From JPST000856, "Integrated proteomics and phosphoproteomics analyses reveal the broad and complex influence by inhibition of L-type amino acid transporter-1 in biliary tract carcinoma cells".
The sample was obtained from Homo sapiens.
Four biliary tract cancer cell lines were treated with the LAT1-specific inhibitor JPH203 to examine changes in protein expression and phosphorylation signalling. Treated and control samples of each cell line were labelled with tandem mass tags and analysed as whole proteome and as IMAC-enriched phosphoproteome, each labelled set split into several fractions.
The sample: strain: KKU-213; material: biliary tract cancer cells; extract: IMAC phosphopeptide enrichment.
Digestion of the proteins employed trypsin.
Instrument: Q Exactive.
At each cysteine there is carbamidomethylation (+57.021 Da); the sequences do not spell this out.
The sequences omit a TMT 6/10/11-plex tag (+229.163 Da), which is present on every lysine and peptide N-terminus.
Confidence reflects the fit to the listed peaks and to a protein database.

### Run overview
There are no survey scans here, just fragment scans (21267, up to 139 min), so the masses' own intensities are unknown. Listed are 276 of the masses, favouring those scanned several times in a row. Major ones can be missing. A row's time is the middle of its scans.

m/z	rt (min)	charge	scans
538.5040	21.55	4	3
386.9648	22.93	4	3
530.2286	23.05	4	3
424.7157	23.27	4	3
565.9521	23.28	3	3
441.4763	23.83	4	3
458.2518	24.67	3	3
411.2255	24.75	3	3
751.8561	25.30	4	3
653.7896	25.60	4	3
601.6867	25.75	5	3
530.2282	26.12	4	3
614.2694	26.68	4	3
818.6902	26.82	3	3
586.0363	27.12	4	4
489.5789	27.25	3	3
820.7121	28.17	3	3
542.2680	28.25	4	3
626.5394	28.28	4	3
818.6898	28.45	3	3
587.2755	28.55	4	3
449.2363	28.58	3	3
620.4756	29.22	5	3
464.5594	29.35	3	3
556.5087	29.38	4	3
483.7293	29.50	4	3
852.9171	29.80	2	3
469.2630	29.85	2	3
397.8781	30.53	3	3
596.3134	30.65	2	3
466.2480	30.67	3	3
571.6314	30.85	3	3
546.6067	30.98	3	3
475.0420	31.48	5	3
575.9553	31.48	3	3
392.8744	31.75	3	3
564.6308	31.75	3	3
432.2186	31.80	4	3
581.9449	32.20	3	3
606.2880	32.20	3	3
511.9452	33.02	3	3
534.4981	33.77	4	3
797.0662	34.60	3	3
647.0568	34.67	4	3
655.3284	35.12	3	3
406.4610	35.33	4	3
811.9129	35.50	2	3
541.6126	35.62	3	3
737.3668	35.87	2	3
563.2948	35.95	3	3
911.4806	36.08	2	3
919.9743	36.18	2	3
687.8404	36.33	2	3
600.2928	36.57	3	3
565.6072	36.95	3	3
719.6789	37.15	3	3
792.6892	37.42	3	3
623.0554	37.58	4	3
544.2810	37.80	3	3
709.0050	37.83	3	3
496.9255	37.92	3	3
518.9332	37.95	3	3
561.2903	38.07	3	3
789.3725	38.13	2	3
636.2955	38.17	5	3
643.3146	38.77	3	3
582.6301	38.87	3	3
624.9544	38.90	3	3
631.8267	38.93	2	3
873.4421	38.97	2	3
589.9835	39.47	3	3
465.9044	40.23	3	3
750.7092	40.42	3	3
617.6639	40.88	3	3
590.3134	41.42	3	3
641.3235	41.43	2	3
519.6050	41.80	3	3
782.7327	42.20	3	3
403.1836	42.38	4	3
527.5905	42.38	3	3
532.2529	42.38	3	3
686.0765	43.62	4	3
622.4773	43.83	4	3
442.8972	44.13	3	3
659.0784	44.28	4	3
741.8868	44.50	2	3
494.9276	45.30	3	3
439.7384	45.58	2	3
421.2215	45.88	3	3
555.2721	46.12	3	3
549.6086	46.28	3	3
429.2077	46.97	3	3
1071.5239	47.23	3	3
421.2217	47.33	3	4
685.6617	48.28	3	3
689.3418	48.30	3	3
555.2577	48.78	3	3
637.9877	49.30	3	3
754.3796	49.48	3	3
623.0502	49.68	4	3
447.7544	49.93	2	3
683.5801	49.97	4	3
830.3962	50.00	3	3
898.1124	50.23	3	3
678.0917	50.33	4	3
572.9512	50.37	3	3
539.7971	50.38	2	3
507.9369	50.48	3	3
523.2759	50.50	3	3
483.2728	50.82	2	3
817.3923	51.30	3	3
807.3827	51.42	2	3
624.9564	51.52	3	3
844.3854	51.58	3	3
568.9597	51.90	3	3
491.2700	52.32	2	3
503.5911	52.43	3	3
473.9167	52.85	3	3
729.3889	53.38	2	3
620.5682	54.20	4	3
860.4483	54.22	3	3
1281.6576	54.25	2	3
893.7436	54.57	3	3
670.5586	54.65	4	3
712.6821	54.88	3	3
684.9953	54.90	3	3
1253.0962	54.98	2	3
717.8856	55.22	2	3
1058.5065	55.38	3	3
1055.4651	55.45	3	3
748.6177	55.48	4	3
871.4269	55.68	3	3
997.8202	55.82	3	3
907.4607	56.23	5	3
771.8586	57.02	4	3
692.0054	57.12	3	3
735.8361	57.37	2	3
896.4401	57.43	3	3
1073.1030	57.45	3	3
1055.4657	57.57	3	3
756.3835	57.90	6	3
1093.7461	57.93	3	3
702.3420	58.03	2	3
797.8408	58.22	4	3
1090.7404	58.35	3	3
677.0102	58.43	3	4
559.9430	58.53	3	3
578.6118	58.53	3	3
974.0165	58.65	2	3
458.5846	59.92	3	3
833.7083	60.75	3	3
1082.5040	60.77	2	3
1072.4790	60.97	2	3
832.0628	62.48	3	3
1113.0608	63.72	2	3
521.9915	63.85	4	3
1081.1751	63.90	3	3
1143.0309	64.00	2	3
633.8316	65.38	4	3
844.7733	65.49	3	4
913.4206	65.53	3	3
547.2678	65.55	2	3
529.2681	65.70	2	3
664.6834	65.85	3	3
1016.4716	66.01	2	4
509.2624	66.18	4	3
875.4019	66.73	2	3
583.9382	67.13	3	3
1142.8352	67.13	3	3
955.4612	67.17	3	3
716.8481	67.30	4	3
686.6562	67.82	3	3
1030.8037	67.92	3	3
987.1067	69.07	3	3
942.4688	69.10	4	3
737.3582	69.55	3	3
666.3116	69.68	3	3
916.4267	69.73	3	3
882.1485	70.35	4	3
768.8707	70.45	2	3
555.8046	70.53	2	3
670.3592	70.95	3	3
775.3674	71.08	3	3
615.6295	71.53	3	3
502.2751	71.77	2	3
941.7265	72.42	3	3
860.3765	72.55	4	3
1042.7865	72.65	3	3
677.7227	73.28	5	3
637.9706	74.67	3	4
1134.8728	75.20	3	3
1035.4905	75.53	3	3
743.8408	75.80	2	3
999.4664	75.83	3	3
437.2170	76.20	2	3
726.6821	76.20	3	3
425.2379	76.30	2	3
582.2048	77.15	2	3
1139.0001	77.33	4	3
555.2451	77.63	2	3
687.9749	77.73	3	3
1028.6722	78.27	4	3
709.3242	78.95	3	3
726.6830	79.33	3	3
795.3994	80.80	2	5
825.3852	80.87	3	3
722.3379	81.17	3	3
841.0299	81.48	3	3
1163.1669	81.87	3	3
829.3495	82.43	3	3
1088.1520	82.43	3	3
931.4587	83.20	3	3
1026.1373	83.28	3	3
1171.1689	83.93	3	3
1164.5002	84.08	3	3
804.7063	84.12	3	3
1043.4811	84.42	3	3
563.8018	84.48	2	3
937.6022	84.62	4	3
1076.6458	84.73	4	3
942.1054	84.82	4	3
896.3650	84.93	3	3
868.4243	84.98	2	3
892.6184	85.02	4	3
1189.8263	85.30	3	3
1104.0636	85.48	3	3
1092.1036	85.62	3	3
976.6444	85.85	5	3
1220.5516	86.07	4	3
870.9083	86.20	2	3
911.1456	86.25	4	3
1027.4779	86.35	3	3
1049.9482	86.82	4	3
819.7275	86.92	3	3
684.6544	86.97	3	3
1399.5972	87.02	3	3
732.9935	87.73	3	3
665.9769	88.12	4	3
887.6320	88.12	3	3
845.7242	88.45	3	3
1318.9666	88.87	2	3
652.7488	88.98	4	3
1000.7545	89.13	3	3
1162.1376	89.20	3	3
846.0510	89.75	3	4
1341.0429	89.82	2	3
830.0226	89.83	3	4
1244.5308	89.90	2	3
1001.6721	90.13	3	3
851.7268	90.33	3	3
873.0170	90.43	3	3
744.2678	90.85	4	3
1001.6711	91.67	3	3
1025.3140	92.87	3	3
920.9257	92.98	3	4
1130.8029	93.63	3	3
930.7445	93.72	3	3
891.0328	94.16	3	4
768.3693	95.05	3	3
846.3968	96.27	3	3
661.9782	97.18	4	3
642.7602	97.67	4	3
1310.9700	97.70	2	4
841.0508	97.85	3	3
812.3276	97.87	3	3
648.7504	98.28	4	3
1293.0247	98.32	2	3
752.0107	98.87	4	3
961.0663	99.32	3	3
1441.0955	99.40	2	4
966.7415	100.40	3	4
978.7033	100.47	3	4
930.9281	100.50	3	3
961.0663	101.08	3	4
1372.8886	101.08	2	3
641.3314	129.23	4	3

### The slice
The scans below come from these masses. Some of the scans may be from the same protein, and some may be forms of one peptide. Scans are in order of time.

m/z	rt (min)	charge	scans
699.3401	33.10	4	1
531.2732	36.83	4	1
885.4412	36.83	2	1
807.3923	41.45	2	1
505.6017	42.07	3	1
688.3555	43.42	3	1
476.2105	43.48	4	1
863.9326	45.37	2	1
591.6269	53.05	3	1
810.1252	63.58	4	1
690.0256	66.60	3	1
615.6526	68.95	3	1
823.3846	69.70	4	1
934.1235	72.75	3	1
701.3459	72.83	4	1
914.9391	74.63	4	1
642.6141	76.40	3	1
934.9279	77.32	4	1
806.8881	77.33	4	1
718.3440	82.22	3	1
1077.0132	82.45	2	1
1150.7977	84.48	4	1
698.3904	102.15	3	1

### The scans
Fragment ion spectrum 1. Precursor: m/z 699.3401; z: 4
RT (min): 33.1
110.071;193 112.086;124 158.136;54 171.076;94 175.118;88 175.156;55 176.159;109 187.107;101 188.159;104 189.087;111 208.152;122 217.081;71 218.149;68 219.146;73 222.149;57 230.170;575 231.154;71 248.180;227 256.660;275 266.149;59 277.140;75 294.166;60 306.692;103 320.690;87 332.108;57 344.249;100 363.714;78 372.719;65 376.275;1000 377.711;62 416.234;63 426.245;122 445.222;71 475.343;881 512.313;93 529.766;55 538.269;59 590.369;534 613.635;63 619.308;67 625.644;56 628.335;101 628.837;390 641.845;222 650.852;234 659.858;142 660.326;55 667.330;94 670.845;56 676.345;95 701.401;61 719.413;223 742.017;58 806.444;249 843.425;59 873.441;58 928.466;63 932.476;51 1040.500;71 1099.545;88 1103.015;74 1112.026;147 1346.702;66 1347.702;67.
Matches:
  RGS(ph)QNSSEHRPPASSTSEDVK - 0.90
From: Zinc finger protein 609 (ZNF609, O15014)
Peak annotations:
- 110.071: immonium H
- 112.086: immonium R-NH3
- 171.076: int. ST-H2O
- 189.087: int. ST
- 217.081: int. SE
- 222.149: b2++
- 230.170: whole tag
- 256.660: b3-H3PO4++
- 266.149: int. PPA
- 294.166: int. HR
- 320.690: b4-H3PO4++
- 332.108: int. SED
- 376.275: y1
- 377.711: b5-H3PO4++
- 475.343: y2
- 512.313: b3-H3PO4
- 590.369: y3
- 619.308: y15+++
- 701.401: y4-H2O
- 719.413: y4
- 806.444: y5
- 928.466: y15++
- 1346.702: y11
- 1347.702: y11 M+1

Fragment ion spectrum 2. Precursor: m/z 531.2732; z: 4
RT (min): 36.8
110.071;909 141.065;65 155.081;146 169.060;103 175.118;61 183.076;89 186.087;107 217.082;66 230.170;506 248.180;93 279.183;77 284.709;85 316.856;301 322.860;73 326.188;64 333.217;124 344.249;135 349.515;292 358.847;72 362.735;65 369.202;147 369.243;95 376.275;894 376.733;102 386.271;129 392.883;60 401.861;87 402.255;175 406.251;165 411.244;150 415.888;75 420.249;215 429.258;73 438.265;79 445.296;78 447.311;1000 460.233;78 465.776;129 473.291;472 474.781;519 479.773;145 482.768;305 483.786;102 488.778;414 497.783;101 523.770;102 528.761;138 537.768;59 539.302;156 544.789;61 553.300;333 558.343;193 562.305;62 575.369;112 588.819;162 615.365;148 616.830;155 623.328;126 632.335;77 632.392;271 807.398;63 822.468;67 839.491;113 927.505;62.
Matches:
  RPLS(ph)SSHEASEGQAK - 0.90
  RPLSS(ph)SHEASEGQAK - 0.05
From: Phosphatase and actin regulator 4 (PHACTR4, Q8IZ21)
Peak annotations for the leading candidate:
- 110.071: immonium H
- 186.087: int. GQ
- 217.082: int. SE
- 230.170: whole tag
- 333.217: b4-H3PO4++
- 358.847: b7+++
- 376.275: y1
- 376.733: b5-H3PO4++
- 386.271: b1
- 401.861: b8+++
- 420.249: b6-H3PO4++
- 447.311: y2
- 460.233: b6-H2O++
- 488.778: b7-H3PO4++
- 528.761: b7-H2O++
- 537.768: b7++
- 553.300: b8-H3PO4++
- 558.343: y3-NH3
- 575.369: y3
- 588.819: b9-H3PO4++
- 615.365: y4-NH3
- 632.335: b10-H3PO4++
- 632.392: y4
- 839.491: b6-H3PO4

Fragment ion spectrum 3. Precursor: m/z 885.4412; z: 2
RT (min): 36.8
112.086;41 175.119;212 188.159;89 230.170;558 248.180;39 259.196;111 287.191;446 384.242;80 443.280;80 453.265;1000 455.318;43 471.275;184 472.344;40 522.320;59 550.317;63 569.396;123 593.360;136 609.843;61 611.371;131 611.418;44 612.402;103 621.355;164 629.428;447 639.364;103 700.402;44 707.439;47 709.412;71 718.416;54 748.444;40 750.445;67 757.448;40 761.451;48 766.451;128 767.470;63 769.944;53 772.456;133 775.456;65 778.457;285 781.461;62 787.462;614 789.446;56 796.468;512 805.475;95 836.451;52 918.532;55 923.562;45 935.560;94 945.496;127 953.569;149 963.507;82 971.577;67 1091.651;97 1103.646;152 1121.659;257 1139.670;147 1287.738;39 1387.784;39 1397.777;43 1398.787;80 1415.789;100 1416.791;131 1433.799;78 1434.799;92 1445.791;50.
Matches:
  GPS(ph)PAPASS(ph)PKR - 0.90
  GPS(ph)PAPAS(ph)SPKR - 0.05
From: Splicing factor, arginine/serine-rich 19 (SCAF1, Q9H7N4)
Peak annotations for the leading candidate:
- 112.086: immonium R-NH3
- 175.119: y1
- 230.170: whole tag
- 259.196: a1
- 287.191: b1
- 384.242: b2
- 453.265: b3-H3PO4
- 550.317: b4-H3PO4
- 611.418: y3-H2O
- 612.402: y3-NH3
- 621.355: b5-H3PO4
- 629.428: y3
- 718.416: b6-H3PO4
- 789.446: b7-H3PO4
- 836.451: parent-H3PO4++
- 953.569: y7-H3PO4
- 1121.659: y9-H3PO4

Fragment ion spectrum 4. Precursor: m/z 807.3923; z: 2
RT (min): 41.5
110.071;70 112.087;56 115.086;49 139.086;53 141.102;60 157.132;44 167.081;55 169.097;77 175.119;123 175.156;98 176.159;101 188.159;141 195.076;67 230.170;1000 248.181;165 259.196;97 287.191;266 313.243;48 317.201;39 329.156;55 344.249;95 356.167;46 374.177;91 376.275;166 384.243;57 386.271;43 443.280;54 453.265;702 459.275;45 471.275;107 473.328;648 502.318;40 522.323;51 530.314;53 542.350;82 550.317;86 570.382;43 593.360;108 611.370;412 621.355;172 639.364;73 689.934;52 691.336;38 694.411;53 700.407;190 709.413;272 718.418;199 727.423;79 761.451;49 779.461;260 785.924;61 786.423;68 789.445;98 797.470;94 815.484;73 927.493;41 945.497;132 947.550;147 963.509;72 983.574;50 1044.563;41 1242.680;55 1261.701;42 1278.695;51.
Against scan 3, the neutral mass is about 156.10 Da lighter. Shared peaks include that scan's b1 and b2. Shifted by that mass: scan 3's y3 to 473.328 (y2 here).
Matches:
  GPS(ph)PAPASS(ph)PK - 0.95
From: Splicing factor, arginine/serine-rich 19 (SCAF1, Q9H7N4)
Peak annotations:
- 230.170: whole tag
- 259.196: a1
- 287.191: b1
- 376.275: y1
- 384.243: b2
- 453.265: b3-H3PO4
- 473.328: y2
- 542.350: y3-H3PO4
- 550.317: b4-H3PO4
- 621.355: b5-H3PO4
- 700.407: y5-H3PO4
- 718.418: b6-H3PO4
- 789.445: b7-H3PO4
- 797.470: y6-H3PO4

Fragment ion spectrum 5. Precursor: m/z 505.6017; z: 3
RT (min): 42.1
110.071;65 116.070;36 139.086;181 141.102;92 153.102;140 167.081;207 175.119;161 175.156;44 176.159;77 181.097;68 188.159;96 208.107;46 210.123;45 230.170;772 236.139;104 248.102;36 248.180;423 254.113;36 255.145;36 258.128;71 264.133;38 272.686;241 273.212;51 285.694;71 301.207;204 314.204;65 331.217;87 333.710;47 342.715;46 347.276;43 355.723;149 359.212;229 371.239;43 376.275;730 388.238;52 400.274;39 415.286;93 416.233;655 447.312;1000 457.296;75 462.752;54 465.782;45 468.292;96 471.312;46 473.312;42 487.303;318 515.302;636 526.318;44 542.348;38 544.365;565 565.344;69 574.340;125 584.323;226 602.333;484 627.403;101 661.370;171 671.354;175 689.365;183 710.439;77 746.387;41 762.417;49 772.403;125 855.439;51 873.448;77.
Matches:
  EGVSSTT(ph)PAK - 0.95
From: Splicing factor, arginine/serine-rich 19 (SCAF1, Q9H7N4)
Peak annotations:
- 230.170: whole tag
- 272.686: y3++
- 314.204: y4-H3PO4++
- 331.217: a1
- 359.212: b1
- 376.275: y1
- 388.238: a2
- 416.233: b2
- 447.312: y2
- 487.303: a3
- 515.302: b3
- 544.365: y3
- 574.340: a4
- 584.323: b4-H2O
- 602.333: b4
- 627.403: y4-H3PO4
- 661.370: a5
- 671.354: b5-H2O
- 689.365: b5
- 772.403: b6-H2O
- 873.448: b7-H3PO4

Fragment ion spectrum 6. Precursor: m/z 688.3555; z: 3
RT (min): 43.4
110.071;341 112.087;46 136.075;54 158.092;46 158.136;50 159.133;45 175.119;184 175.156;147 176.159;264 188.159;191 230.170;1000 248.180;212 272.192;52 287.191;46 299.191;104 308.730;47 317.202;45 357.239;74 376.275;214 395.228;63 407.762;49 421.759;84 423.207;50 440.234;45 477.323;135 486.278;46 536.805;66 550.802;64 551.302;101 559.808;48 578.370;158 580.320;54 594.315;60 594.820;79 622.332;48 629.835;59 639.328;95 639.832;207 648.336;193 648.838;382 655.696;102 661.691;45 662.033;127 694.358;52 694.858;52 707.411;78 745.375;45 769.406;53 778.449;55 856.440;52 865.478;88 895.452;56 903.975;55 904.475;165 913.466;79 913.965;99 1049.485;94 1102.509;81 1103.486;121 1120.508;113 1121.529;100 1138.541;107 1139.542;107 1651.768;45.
Matches:
  GKS(ph)EEESAETTK - 0.99
From: ATP-dependent RNA helicase DDX18 (DDX18, Q9NVP1)
Peak annotations:
- 230.170: whole tag
- 287.191: b1
- 357.239: b3-H3PO4++
- 376.275: y1
- 421.759: b4-H3PO4++
- 477.323: y2
- 486.278: b5-H3PO4++
- 550.802: b6-H3PO4++
- 578.370: y3
- 594.315: b7-H3PO4++
- 594.820: b7-H3PO4++ M+1
- 629.835: b8-H3PO4++
- 655.696: parent-H3PO4+++
- 694.358: b9-H3PO4++
- 694.858: b9-H3PO4++ M+1
- 707.411: y4
- 778.449: y5
- 865.478: y6

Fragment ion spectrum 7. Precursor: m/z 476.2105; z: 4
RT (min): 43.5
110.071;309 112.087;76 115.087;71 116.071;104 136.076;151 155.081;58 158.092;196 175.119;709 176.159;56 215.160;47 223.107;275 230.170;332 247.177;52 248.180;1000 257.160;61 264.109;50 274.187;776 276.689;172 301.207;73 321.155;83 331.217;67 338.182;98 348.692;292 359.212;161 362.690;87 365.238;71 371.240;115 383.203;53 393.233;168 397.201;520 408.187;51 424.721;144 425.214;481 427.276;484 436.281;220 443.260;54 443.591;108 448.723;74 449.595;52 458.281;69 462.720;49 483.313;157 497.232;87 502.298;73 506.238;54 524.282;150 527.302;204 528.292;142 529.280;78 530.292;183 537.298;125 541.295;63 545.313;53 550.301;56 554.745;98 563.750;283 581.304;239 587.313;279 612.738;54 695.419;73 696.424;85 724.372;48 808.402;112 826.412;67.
Matches:
  YHGHS(ph)MSDPGVSYR - 0.65
  YHGHSMS(ph)DPGVSYR - 0.30
From: Pyruvate dehydrogenase E1 component subunit alpha, somatic form, mitochondrial (PDHA1, P08559) (or a close relative)
Peak annotations for the leading candidate:
- 110.071: immonium H
- 112.087: immonium R-NH3
- 136.076: immonium Y
- 155.081: int. PG
- 158.092: y1-NH3
- 175.119: y1
- 230.170: whole tag
- 321.155: y2-NH3
- 338.182: y2
- 362.690: b4++
- 365.238: a1
- 393.233: b1
- 408.187: y3-NH3
- 425.214: y3
- 462.720: b6-H3PO4++
- 497.232: y9-H2O++
- 502.298: a2
- 524.282: y4
- 530.292: b2
- 563.750: b8-H3PO4++
- 581.304: y5
- 587.313: b3
- 612.738: b8++
- 724.372: b4

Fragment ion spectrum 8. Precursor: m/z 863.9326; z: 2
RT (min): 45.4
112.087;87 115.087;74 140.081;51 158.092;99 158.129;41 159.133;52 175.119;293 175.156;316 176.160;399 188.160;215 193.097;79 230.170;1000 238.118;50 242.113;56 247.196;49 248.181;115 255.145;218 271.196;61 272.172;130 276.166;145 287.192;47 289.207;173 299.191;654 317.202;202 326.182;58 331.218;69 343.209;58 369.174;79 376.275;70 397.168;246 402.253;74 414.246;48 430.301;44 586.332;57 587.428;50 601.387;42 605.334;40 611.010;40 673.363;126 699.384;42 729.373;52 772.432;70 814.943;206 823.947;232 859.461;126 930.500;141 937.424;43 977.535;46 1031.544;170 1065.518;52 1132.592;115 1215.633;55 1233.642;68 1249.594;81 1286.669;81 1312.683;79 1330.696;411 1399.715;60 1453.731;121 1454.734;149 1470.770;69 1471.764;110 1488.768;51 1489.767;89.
Matches:
  S(ph)PTTTASVSATAAPR - 0.99
From: ETS-related transcription factor Elf-2 (ELF2, Q15723)
Peak annotations:
- 112.087: immonium R-NH3
- 158.092: y1-NH3
- 175.119: y1
- 230.170: whole tag
- 255.145: y2-NH3
- 272.172: y2
- 326.182: y3-NH3
- 343.209: y3
- 369.174: a1
- 397.168: b1
- 414.246: y4
- 586.332: y6
- 673.363: y7
- 699.384: b5-H3PO4
- 772.432: y8
- 814.943: parent-H3PO4++
- 859.461: y9
- 930.500: y10
- 937.424: b7-H2O
- 1031.544: y11
- 1132.592: y12
- 1215.633: b11-H3PO4
- 1233.642: y13
- 1286.669: b12-H3PO4
- 1312.683: y14-H2O
- 1330.696: y14

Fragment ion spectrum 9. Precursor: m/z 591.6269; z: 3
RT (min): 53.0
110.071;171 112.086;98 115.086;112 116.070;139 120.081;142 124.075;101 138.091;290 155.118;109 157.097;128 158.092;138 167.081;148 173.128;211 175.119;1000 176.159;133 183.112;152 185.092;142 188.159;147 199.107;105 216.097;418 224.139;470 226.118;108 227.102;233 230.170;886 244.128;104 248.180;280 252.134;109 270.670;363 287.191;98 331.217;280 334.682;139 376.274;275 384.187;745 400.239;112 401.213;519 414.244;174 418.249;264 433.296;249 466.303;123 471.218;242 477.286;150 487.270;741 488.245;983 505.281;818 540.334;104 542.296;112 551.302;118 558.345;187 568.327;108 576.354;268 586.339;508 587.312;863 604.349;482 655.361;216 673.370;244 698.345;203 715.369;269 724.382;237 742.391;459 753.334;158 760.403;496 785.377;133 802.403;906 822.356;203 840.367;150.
Matches:
  TSSVS(ph)SISQVSPER - 0.75
  TSSVSS(ph)ISQVSPER - 0.20
From: Phosphatidylinositol 4-kinase alpha (PI4KA, P42356)
Peak annotations for the leading candidate:
- 112.086: immonium R-NH3
- 157.097: int. SP-CO
- 158.092: y1-NH3
- 167.081: int. SP-H2O
- 175.119: y1
- 185.092: int. SP
- 199.107: int. PE-CO
- 216.097: int. SQ
- 227.102: int. PE
- 230.170: whole tag
- 331.217: b1
- 384.187: y3-NH3
- 400.239: b2-H2O
- 401.213: y3
- 418.249: b2
- 471.218: y4-NH3
- 477.286: a3
- 487.270: b3-H2O
- 488.245: y4
- 505.281: b3
- 576.354: a4
- 586.339: b4-H2O
- 587.312: y5
- 604.349: b4
- 673.370: b5-H3PO4
- 698.345: y6-NH3
- 715.369: y6
- 753.334: b5-H2O
- 760.403: b6-H3PO4
- 785.377: y7-NH3
- 802.403: y7
- 840.367: b6-H2O

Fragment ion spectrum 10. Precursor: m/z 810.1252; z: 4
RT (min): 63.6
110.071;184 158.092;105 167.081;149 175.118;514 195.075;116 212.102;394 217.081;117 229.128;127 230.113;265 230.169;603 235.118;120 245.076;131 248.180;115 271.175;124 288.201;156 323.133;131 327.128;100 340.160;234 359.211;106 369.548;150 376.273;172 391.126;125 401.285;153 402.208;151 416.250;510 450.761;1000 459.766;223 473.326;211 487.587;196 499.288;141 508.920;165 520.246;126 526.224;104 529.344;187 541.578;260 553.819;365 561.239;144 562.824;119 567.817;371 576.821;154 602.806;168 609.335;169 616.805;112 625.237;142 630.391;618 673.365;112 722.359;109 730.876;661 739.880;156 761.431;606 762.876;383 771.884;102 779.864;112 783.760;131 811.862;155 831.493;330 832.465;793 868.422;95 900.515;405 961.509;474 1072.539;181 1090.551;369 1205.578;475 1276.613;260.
Matches:
  EKDS(ph)PHM(ox)QDPNQADEEAMTQIIR - 0.90
From: Nuclear transcription factor Y subunit alpha (NFYA, P23511)
Peak annotations:
- 110.071: immonium H
- 158.092: y1-NH3
- 175.118: y1
- 212.102: int. PN
- 217.081: int. DE-CO
- 230.113: int. TQ
- 230.169: whole tag
- 235.118: int. PH
- 245.076: int. DE
- 271.175: y2-NH3
- 288.201: y2
- 327.128: int. DPN
- 340.160: int. PNQ
- 359.211: b1
- 391.126: int. M(ox)QD
- 401.285: y3
- 416.250: b3++
- 450.761: b4-H3PO4++
- 499.288: b5-H3PO4++
- 526.224: int. PNQAD
- 529.344: y4
- 541.578: b9+++
- 567.817: b6-H3PO4++
- 616.805: b6++
- 625.237: int. PHM(ox)QD
- 630.391: y5
- 761.431: y6
- 762.876: b9-H3PO4++
- 811.862: b9++
- 831.493: b3
- 832.465: y7
- 868.422: b11-H3PO4++
- 900.515: b4-H3PO4
- 961.509: y8
- 1072.539: y9-H2O
- 1090.551: y9
- 1205.578: y10
- 1276.613: y11

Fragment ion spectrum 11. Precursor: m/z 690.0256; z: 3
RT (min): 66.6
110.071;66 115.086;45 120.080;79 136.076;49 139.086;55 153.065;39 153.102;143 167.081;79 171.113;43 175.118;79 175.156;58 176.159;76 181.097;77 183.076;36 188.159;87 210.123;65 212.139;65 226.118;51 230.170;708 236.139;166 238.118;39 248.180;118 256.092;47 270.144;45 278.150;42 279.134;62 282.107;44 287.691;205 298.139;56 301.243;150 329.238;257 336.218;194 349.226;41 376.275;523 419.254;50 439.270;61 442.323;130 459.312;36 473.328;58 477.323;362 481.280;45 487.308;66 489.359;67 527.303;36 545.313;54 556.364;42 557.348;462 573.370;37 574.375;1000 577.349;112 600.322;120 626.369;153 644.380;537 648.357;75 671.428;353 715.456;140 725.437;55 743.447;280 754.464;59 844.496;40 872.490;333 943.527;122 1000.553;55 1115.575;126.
Matches:
  VLDSVEAGDTT(ph)PPTK - 0.95
  VLDSVEAGDT(ph)TPPTK - 0.05
From: Phosphatase and actin regulator 4 (PHACTR4, Q8IZ21)
Peak annotations for the leading candidate:
- 230.170: whole tag
- 287.691: y3++
- 301.243: a1
- 329.238: b1
- 336.218: y4++
- 376.275: y1
- 442.323: b2
- 459.312: y2-H2O
- 477.323: y2
- 556.364: y3-H2O
- 557.348: b3
- 574.375: y3
- 626.369: b4-H2O
- 644.380: b4
- 671.428: y4
- 715.456: a5
- 725.437: b5-H2O
- 743.447: b5
- 754.464: y5-H3PO4
- 844.496: a6
- 872.490: b6
- 943.527: b7
- 1000.553: b8
- 1115.575: b9

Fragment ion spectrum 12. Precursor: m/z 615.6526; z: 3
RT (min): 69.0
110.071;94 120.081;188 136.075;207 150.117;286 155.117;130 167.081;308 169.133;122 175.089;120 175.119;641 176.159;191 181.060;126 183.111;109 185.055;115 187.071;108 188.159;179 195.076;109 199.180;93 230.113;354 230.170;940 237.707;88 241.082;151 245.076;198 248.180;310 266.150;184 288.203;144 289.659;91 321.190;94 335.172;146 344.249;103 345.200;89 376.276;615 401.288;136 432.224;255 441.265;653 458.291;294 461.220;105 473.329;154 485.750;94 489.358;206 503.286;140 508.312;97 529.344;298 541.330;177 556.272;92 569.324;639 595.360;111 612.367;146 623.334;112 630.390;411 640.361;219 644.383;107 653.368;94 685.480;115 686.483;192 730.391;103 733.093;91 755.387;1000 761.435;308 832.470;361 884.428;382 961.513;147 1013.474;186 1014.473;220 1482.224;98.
Against scan 10, the neutral mass is about 1392.54 Da lighter. The peaks in common include scan 10's y1, y2, y3, y4, y5, y6, y7 and y8.
Matches:
  PNQADEEAMTQIIR - 0.99
From: Nuclear transcription factor Y subunit alpha (NFYA, P23511)
Peak annotations:
- 175.119: y1
- 187.071: int. AD
- 230.113: int. TQ
- 230.170: whole tag
- 245.076: int. DE
- 288.203: y2
- 401.288: y3
- 441.265: b2
- 529.344: y4
- 541.330: a3
- 569.324: b3
- 612.367: a4
- 623.334: b4-NH3
- 630.390: y5
- 640.361: b4
- 755.387: b5
- 761.435: y6
- 832.470: y7
- 884.428: b6
- 961.513: y8
- 1013.474: b7
- 1014.473: b7 M+1

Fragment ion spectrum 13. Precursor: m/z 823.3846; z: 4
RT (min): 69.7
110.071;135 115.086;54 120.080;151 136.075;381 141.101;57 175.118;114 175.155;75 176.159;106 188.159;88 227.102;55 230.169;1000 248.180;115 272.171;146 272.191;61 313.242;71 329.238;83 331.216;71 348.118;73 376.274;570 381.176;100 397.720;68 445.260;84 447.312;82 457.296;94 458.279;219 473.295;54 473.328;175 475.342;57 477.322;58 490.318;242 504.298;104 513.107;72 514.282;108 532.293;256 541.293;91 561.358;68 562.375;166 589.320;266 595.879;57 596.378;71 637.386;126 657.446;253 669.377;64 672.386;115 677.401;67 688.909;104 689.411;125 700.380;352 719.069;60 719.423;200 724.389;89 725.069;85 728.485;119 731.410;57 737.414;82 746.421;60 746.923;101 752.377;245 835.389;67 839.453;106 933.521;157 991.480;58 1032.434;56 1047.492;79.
Matches:
  TNSPAYS(ph)DIS(ph)DAGEDGEGKVDSVK via the M+2 peak - 0.95
From: Zinc finger protein 609 (ZNF609, O15014)
Peak annotations:
- 136.075: immonium Y
- 230.169: whole tag
- 331.216: b1
- 376.274: y1
- 445.260: b2
- 475.342: y2
- 504.298: a3
- 514.282: b3-H2O
- 532.293: b3
- 562.375: y3
- 595.879: y7++
- 596.378: y7++ M+1
- 672.386: a5
- 677.401: y4
- 688.909: y9++
- 689.411: y9++ M+1
- 700.380: b5
- 737.414: y10-H2O++
- 746.421: y10++
- 746.923: y10++ M+1
- 839.453: y12++
- 1047.492: b8-H3PO4

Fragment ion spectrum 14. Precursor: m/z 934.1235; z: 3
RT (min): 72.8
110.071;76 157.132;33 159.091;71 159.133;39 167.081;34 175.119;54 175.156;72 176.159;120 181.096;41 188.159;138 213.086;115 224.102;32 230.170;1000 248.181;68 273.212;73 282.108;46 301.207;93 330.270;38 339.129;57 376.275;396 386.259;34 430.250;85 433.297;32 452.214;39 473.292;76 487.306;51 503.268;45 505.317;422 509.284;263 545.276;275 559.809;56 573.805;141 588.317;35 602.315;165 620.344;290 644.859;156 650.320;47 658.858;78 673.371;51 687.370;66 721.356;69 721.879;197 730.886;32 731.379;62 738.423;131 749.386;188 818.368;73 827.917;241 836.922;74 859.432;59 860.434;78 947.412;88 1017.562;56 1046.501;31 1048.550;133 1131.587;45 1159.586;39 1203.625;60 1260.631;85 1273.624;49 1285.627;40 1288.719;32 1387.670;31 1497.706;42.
Matches:
  AEDKDEGIGS(ph)PDIWEDEK - 0.99
From: Transcription factor AP-4 (TFAP4, Q01664)
Peak annotations:
- 159.091: immonium W
- 213.086: int. PD
- 230.170: whole tag
- 273.212: a1
- 301.207: b1
- 376.275: y1
- 430.250: b2
- 473.292: int. DK
- 487.306: y2-H2O
- 505.317: y2
- 509.284: b5++
- 545.276: b3
- 573.805: b6++
- 588.317: int. DKD
- 602.315: b7++
- 620.344: y3
- 658.858: b8++
- 687.370: b9++
- 721.879: b10-H3PO4++
- 731.379: y4-H2O
- 749.386: y4
- 827.917: b12-H3PO4++
- 1017.562: b5
- 1048.550: y6
- 1203.625: b7
- 1260.631: y8

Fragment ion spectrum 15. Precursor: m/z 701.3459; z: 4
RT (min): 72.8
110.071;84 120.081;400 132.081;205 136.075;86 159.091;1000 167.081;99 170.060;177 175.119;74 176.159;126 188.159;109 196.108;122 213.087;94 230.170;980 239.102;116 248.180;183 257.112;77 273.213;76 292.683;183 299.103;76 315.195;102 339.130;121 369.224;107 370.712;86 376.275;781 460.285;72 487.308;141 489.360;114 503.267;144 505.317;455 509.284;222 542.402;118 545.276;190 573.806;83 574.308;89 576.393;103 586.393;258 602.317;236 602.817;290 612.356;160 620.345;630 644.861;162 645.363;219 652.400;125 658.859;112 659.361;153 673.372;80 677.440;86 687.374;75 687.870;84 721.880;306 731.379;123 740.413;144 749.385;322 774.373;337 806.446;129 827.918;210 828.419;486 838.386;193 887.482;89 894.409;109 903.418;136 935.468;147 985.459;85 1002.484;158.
Matches:
  AEDKDEGIGS(ph)PDIWEDEK via the M+2 peak - 0.99
From: Transcription factor AP-4 (TFAP4, Q01664)
Peak annotations:
- 159.091: immonium W
- 230.170: whole tag
- 273.213: a1
- 376.275: y1
- 487.308: y2-H2O
- 505.317: y2
- 509.284: b5++
- 545.276: b3
- 573.806: b6++
- 574.308: b6++ M+1
- 602.317: b7++
- 602.817: b7++ M+1
- 620.345: y3
- 658.859: b8++
- 659.361: int. KDEG
- 687.374: b9++
- 687.870: b9++ M+1
- 721.880: b10-H3PO4++
- 731.379: y4-H2O
- 749.385: y4
- 827.918: b12-H3PO4++
- 828.419: b12-H3PO4++ M+1
- 935.468: y5

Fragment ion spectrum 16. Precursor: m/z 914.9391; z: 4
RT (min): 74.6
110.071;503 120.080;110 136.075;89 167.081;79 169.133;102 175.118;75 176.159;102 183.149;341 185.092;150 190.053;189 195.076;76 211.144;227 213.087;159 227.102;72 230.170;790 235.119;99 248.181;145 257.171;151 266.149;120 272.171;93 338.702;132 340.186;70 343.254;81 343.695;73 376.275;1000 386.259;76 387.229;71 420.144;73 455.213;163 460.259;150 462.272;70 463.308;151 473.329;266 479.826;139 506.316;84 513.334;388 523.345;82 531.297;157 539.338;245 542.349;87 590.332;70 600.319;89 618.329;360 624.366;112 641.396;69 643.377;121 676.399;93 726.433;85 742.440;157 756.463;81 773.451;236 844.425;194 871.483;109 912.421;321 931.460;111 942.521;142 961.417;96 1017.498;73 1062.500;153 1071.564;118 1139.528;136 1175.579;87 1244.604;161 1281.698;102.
Matches:
  TEASPESMLS(ph)PSHGSNPIEDPLEAETQHK - 0.95
From: Isoform 2 of Bromodomain-containing protein 8 (BRD8, Q9H0E9-2) (or a close relative)
Peak annotations:
- 110.071: immonium H
- 167.081: int. SP-H2O
- 183.149: int. PI-CO
- 185.092: int. SP
- 211.144: int. PI
- 213.087: int. DP
- 227.102: int. PE
- 230.170: whole tag
- 257.171: y2++
- 340.186: int. PIE
- 376.275: y1
- 455.213: int. PIED
- 460.259: b2
- 513.334: y2
- 531.297: b3
- 590.332: a4
- 600.319: b4-H2O
- 618.329: b4
- 624.366: y3-NH3
- 641.396: y3
- 742.440: y4
- 844.425: b6
- 871.483: y5
- 912.421: b16-H3PO4++
- 931.460: b7
- 942.521: y6
- 961.417: b16++
- 1017.498: b18-H3PO4++
- 1062.500: b8
- 1071.564: y7
- 1139.528: b20-H3PO4++
- 1175.579: b9
- 1244.604: b10-H3PO4
- 1281.698: y9

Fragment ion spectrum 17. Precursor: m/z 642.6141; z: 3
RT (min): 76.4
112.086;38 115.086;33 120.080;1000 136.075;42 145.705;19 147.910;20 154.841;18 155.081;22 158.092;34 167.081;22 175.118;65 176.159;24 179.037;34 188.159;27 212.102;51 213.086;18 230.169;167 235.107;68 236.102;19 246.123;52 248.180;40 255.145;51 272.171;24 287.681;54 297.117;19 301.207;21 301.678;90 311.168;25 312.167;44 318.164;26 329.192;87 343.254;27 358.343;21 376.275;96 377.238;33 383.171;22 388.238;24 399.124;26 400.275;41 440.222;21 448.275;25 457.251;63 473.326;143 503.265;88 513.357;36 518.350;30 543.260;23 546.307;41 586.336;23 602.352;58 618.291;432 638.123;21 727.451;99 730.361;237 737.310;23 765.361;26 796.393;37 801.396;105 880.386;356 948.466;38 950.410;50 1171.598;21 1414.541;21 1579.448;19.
Matches:
  GTDDFDFAGS(ph)FQGPR - 0.99
From: CCAAT/enhancer-binding protein zeta (CEBPZ, Q03701)
Peak annotations:
- 112.086: immonium R-NH3
- 120.080: immonium F
- 155.081: int. GP
- 158.092: y1-NH3
- 175.118: y1
- 230.169: whole tag
- 255.145: y2-NH3
- 272.171: y2
- 312.167: y3-NH3
- 329.192: y3
- 388.238: b2
- 440.222: y4-NH3
- 457.251: y4
- 503.265: b3
- 618.291: b4
- 730.361: y7-H3PO4
- 765.361: b5
- 801.396: y8-H3PO4
- 880.386: b6
- 948.466: y9-H3PO4

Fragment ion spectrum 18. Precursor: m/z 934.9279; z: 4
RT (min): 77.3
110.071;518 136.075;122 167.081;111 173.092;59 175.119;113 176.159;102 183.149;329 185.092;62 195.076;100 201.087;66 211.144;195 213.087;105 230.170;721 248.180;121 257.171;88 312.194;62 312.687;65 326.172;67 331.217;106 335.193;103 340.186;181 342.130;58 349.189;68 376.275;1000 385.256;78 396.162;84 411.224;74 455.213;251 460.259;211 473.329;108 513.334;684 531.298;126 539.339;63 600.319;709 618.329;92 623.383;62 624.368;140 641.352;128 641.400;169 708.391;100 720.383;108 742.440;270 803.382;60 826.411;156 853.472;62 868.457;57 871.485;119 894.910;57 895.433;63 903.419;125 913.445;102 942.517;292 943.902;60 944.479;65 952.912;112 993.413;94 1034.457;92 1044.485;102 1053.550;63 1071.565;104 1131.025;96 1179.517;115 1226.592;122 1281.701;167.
Compared with scan 16, this peptide measures about 79.96 Da heavier. The peaks in common include that scan's y2, y2++, y3, y4, y5, y6, y7 and y9.
Matches:
  TEAS(ph)PESMLS(ph)PSHGSNPIEDPLEAETQHK - 0.75
  TEAS(ph)PESMLSPS(ph)HGSNPIEDPLEAETQHK - 0.10
  TEAS(ph)PESMLSPSHGS(ph)NPIEDPLEAETQHK - 0.10
From: Isoform 2 of Bromodomain-containing protein 8 (BRD8, Q9H0E9-2) (or a close relative)
Peak annotations for the leading candidate:
- 110.071: immonium H
- 167.081: int. PS-H2O
- 173.092: int. EA-CO
- 183.149: int. PI-CO
- 185.092: int. PS
- 201.087: int. EA
- 211.144: int. PI
- 213.087: int. DP
- 230.170: whole tag
- 257.171: y2++
- 312.687: y3-NH3++
- 326.172: int. DPL
- 331.217: b1
- 340.186: int. PIE
- 342.130: int. EDP
- 376.275: y1
- 396.162: int. HGSN
- 411.224: int. PLEA
- 455.213: int. PIED
- 460.259: b2
- 513.334: y2
- 531.298: b3
- 600.319: b4-H3PO4
- 623.383: y3-H2O
- 624.368: y3-NH3
- 641.352: y9++
- 641.400: y3
- 742.440: y4
- 826.411: b6-H3PO4
- 853.472: y5-H2O
- 868.457: y13++
- 871.485: y5
- 913.445: b7-H3PO4
- 942.517: y6
- 993.413: b7-H2O
- 1044.485: b8-H3PO4
- 1053.550: y7-H2O
- 1071.565: y7
- 1179.517: b20-H3PO4++
- 1281.701: y9

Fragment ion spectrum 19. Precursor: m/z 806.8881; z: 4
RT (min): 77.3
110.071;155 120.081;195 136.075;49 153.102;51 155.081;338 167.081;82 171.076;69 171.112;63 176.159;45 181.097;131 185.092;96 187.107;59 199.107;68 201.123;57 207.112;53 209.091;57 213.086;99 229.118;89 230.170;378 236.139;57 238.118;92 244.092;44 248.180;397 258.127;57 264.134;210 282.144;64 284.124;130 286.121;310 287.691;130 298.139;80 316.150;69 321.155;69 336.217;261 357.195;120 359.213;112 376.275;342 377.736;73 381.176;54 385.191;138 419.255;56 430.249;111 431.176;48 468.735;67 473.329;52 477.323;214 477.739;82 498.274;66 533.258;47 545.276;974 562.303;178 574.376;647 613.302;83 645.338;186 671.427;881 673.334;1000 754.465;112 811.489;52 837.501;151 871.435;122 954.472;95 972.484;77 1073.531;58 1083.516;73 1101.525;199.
Against scan 11, this peptide measures about 1156.47 Da heavier. Recurring here: scan 11's y1, y2, y3, y3++, y4 and y4++.
Matches:
  EADQPTTEPGMVLDSVEAGDTT(ph)PPTK - 0.85
  something else - 0.15
From: Phosphatase and actin regulator 4 (PHACTR4, Q8IZ21)
Peak annotations:
- 155.081: int. PG
- 171.112: int. PT-CO
- 181.097: int. PT-H2O
- 187.107: int. SV
- 199.107: int. PT
- 201.123: int. LD-CO
- 229.118: int. LD
- 230.170: whole tag
- 244.092: int. DQ
- 284.124: int. EPG
- 286.121: int. PGM
- 287.691: y3++
- 298.139: int. LDS-H2O
- 316.150: int. LDS
- 336.217: y4++
- 359.213: b1
- 376.275: y1
- 377.736: y5-H3PO4++
- 385.191: int. PGMV
- 430.249: b2
- 431.176: int. DSVE
- 468.735: y6-NH3++
- 477.323: y2
- 498.274: int. PGMVL
- 545.276: b3
- 574.376: y3
- 613.302: int. PGMVLD
- 645.338: a4
- 671.427: y4
- 673.334: b4
- 754.465: y5-H3PO4
- 871.435: b6
- 954.472: b7-H2O
- 972.484: b7
- 1073.531: a8
- 1083.516: b8-H2O
- 1101.525: b8

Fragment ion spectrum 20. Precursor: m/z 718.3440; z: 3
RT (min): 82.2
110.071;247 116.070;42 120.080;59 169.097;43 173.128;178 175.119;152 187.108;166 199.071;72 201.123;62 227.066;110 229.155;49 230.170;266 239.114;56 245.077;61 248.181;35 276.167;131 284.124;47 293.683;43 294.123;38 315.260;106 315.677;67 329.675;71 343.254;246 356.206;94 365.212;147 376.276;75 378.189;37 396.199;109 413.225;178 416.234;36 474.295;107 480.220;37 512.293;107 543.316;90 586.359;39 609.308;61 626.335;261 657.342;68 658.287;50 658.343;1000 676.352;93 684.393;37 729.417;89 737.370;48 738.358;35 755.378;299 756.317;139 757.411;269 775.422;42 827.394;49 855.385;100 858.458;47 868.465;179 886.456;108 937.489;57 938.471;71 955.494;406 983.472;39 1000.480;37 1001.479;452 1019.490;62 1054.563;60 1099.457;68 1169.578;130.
Matches:
  LMS(ph)DVEDVSLENVHTR - 0.99
From: Bromodomain and WD repeat-containing protein 1 (BRWD1, Q9NSI6)
Peak annotations:
- 110.071: immonium H
- 169.097: int. VS-H2O
- 173.128: int. SL-CO
- 175.119: y1
- 187.108: int. VS
- 201.123: int. SL
- 227.066: int. ED-H2O
- 230.170: whole tag
- 239.114: int. HT
- 245.077: int. ED
- 276.167: y2
- 315.260: a1
- 343.254: b1
- 378.189: y6++
- 396.199: y3-NH3
- 413.225: y3
- 474.295: b2
- 480.220: int. ENVH
- 512.293: y4
- 543.316: b3-H3PO4
- 609.308: y5-NH3
- 626.335: y5
- 658.343: b4-H3PO4
- 737.370: y6-H2O
- 738.358: y6-NH3
- 755.378: y6
- 756.317: b4
- 757.411: b5-H3PO4
- 827.394: a5
- 855.385: b5
- 868.465: y7
- 886.456: b6-H3PO4
- 937.489: y8-H2O
- 938.471: y8-NH3
- 955.494: y8
- 1001.479: b7-H3PO4
- 1054.563: y9
- 1099.457: b7

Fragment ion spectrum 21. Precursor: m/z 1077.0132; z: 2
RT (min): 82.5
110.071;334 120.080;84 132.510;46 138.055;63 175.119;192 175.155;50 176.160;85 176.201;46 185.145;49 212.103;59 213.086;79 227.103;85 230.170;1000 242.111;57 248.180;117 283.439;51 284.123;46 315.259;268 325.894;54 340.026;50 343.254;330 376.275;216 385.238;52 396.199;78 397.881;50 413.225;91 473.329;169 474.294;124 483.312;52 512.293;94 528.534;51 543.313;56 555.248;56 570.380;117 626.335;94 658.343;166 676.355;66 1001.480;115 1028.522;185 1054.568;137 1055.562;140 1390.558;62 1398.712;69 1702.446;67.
Same neutral mass as scan 20, at another charge and at about the same time. Shared peaks include that scan's b1, b2, y1, y3, y4, y5 and y9.
Matches:
  LMS(ph)DVEDVSLENVHTR - 0.99
From: Bromodomain and WD repeat-containing protein 1 (BRWD1, Q9NSI6)
Peak annotations:
- 110.071: immonium H
- 175.119: y1
- 230.170: whole tag
- 315.259: a1
- 343.254: b1
- 396.199: y3-NH3
- 413.225: y3
- 474.294: b2
- 512.293: y4
- 543.313: b3-H3PO4
- 626.335: y5
- 658.343: b4-H3PO4
- 1001.480: b7-H3PO4
- 1054.568: y9
- 1055.562: y9 M+1

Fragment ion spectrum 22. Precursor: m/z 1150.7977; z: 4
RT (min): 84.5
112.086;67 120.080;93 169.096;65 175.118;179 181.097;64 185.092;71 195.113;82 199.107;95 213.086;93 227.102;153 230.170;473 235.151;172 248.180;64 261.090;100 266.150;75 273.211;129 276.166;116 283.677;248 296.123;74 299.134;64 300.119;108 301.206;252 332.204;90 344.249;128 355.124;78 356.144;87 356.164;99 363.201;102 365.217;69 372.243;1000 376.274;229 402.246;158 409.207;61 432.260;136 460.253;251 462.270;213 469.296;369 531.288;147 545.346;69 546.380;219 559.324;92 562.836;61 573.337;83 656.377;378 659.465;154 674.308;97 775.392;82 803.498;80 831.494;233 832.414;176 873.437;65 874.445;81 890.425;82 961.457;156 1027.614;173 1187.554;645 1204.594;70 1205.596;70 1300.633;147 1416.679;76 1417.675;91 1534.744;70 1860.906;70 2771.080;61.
Matches:
  AAPPPPALT(ph)PDSQTVDSSCKT(ph)PEVSFLPEEATEEAGVR via the M+1 peak - 0.35
  AAPPPPALT(ph)PDS(ph)QTVDSSCKTPEVSFLPEEATEEAGVR via the M+1 peak - 0.15
  AAPPPPALT(ph)PDSQTVDS(ph)SCKTPEVSFLPEEATEEAGVR via the M+1 peak - 0.10
  AAPPPPALT(ph)PDSQTVDSS(ph)CKTPEVSFLPEEATEEAGVR via the M+1 peak - 0.10
  something else - 0.30
From: Splicing factor, arginine/serine-rich 19 (SCAF1, Q9H7N4), if the peptide is right
Peak annotations for the leading candidate:
- 112.086: immonium R-NH3
- 120.080: immonium F
- 169.096: int. AP
- 175.118: y1
- 185.092: int. PD-CO
- 195.113: int. PP
- 199.107: int. PE-CO
- 213.086: int. PD
- 227.102: int. PE
- 230.170: whole tag
- 266.150: y5++
- 273.211: a1
- 300.119: int. PDS
- 301.206: b1
- 344.249: a2
- 356.144: int. PEE
- 363.201: int. APPP
- 372.243: b2
- 402.246: y4
- 460.253: int. PPPPA
- 469.296: b3
- 531.288: y5
- 573.337: int. PPPPAL
- 803.498: a7
- 831.494: b7
- 832.414: y8
- 961.457: y9
- 1027.614: b9-H3PO4
- 1187.554: y11
- 1300.633: y12
- 1534.744: y14

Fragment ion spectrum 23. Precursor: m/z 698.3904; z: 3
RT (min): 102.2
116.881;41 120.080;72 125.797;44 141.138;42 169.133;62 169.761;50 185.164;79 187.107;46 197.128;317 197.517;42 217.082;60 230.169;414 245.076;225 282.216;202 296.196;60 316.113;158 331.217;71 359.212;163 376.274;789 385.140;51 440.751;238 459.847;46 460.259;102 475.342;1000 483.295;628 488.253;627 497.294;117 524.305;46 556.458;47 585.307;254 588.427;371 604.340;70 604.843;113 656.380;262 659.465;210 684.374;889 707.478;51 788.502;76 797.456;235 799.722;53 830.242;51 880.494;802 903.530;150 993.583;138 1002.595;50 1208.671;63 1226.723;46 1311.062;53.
Matches:
  EEPVLT(ph)LVDEAIVK - 0.99
From: Protein kinase C epsilon type (PRKCE, Q02156)
Peak annotations:
- 169.133: int. PV-CO
- 197.128: int. PV
- 217.082: int. DE-CO
- 230.169: whole tag
- 245.076: int. DE
- 316.113: int. DEA
- 331.217: a1
- 359.212: b1
- 376.274: y1
- 460.259: a2
- 475.342: y2
- 488.253: b2
- 585.307: b3
- 588.427: y3
- 656.380: a4
- 659.465: y4
- 684.374: b4
- 788.502: y5
- 797.456: b5
- 880.494: b6-H3PO4
- 903.530: y6
- 993.583: b7-H3PO4
- 1002.595: y7

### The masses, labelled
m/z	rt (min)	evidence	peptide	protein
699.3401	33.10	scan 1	RGS(ph)QNSSEHRPPASSTSEDVK	ZNF609
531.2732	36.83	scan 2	RPLS(ph)SSHEASEGQAK (site uncertain)	PHACTR4
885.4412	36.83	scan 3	GPS(ph)PAPASS(ph)PKR (site uncertain)	SCAF1
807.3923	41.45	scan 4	GPS(ph)PAPASS(ph)PK	SCAF1
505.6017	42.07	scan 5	EGVSSTT(ph)PAK	SCAF1
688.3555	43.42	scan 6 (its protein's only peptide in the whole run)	GKS(ph)EEESAETTK	DDX18 (rests on one peptide)
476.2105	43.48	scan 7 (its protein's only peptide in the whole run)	YHGHS(ph)MSDPGVSYR (site uncertain)	PDHA1 (or a close relative) (rests on one peptide)
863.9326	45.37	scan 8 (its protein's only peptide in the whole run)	S(ph)PTTTASVSATAAPR	ELF2 (rests on one peptide)
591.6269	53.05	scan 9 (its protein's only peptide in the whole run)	TSSVS(ph)SISQVSPER (site uncertain)	PI4KA (rests on one peptide)
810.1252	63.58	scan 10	EKDS(ph)PHM(ox)QDPNQADEEAMTQIIR	NFYA
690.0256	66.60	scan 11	VLDSVEAGDTT(ph)PPTK (site uncertain)	PHACTR4
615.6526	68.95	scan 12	PNQADEEAMTQIIR	NFYA
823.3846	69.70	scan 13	TNSPAYS(ph)DIS(ph)DAGEDGEGKVDSVK via the M+2 peak	ZNF609
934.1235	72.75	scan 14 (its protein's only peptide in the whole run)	AEDKDEGIGS(ph)PDIWEDEK	TFAP4 (rests on one peptide)
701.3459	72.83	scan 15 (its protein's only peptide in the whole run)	AEDKDEGIGS(ph)PDIWEDEK via the M+2 peak	TFAP4 (rests on one peptide)
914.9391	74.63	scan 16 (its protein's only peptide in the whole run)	TEASPESMLS(ph)PSHGSNPIEDPLEAETQHK	BRD8 (or a close relative) (rests on one peptide)
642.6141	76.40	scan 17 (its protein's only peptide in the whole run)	GTDDFDFAGS(ph)FQGPR	CEBPZ (rests on one peptide)
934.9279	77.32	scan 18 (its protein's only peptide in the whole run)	TEAS(ph)PESMLS(ph)PSHGSNPIEDPLEAETQHK (site uncertain)	BRD8 (or a close relative) (rests on one peptide)
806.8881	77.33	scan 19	EADQPTTEPGMVLDSVEAGDTT(ph)PPTK	PHACTR4
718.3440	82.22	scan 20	LMS(ph)DVEDVSLENVHTR	BRWD1
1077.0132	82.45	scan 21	LMS(ph)DVEDVSLENVHTR	BRWD1
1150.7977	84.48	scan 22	AAPPPPALT(ph)PDSQTVDSSCKT(ph)PEVSFLPEEATEEAGVR via the M+1 peak (only a guess)	SCAF1, if the peptide is right
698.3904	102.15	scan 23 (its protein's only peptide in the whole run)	EEPVLT(ph)LVDEAIVK	PRKCE (rests on one peptide)

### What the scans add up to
- Scans 1 and 13: 2 peptides of Zinc finger protein 609 (ZNF609, O15014). These scans cover residues 411-431 and 840-863 of its 1411 residues.
- Scans 2, 11 and 19: 3 peptides of Phosphatase and actin regulator 4 (PHACTR4, Q8IZ21). These scans cover residues 7-32 and 173-187 of its 702 residues.
- Scans 3, 4 and 5: 3 peptides of Splicing factor, arginine/serine-rich 19 (SCAF1, Q9H7N4). These scans cover residues 717-728 and 843-852 of its 1312 residues. Scan 22 may belong here too.
- Scans 10 and 12: 2 peptides of Nuclear transcription factor Y subunit alpha (NFYA, P23511). These scans cover residues 323-345 of its 347 residues.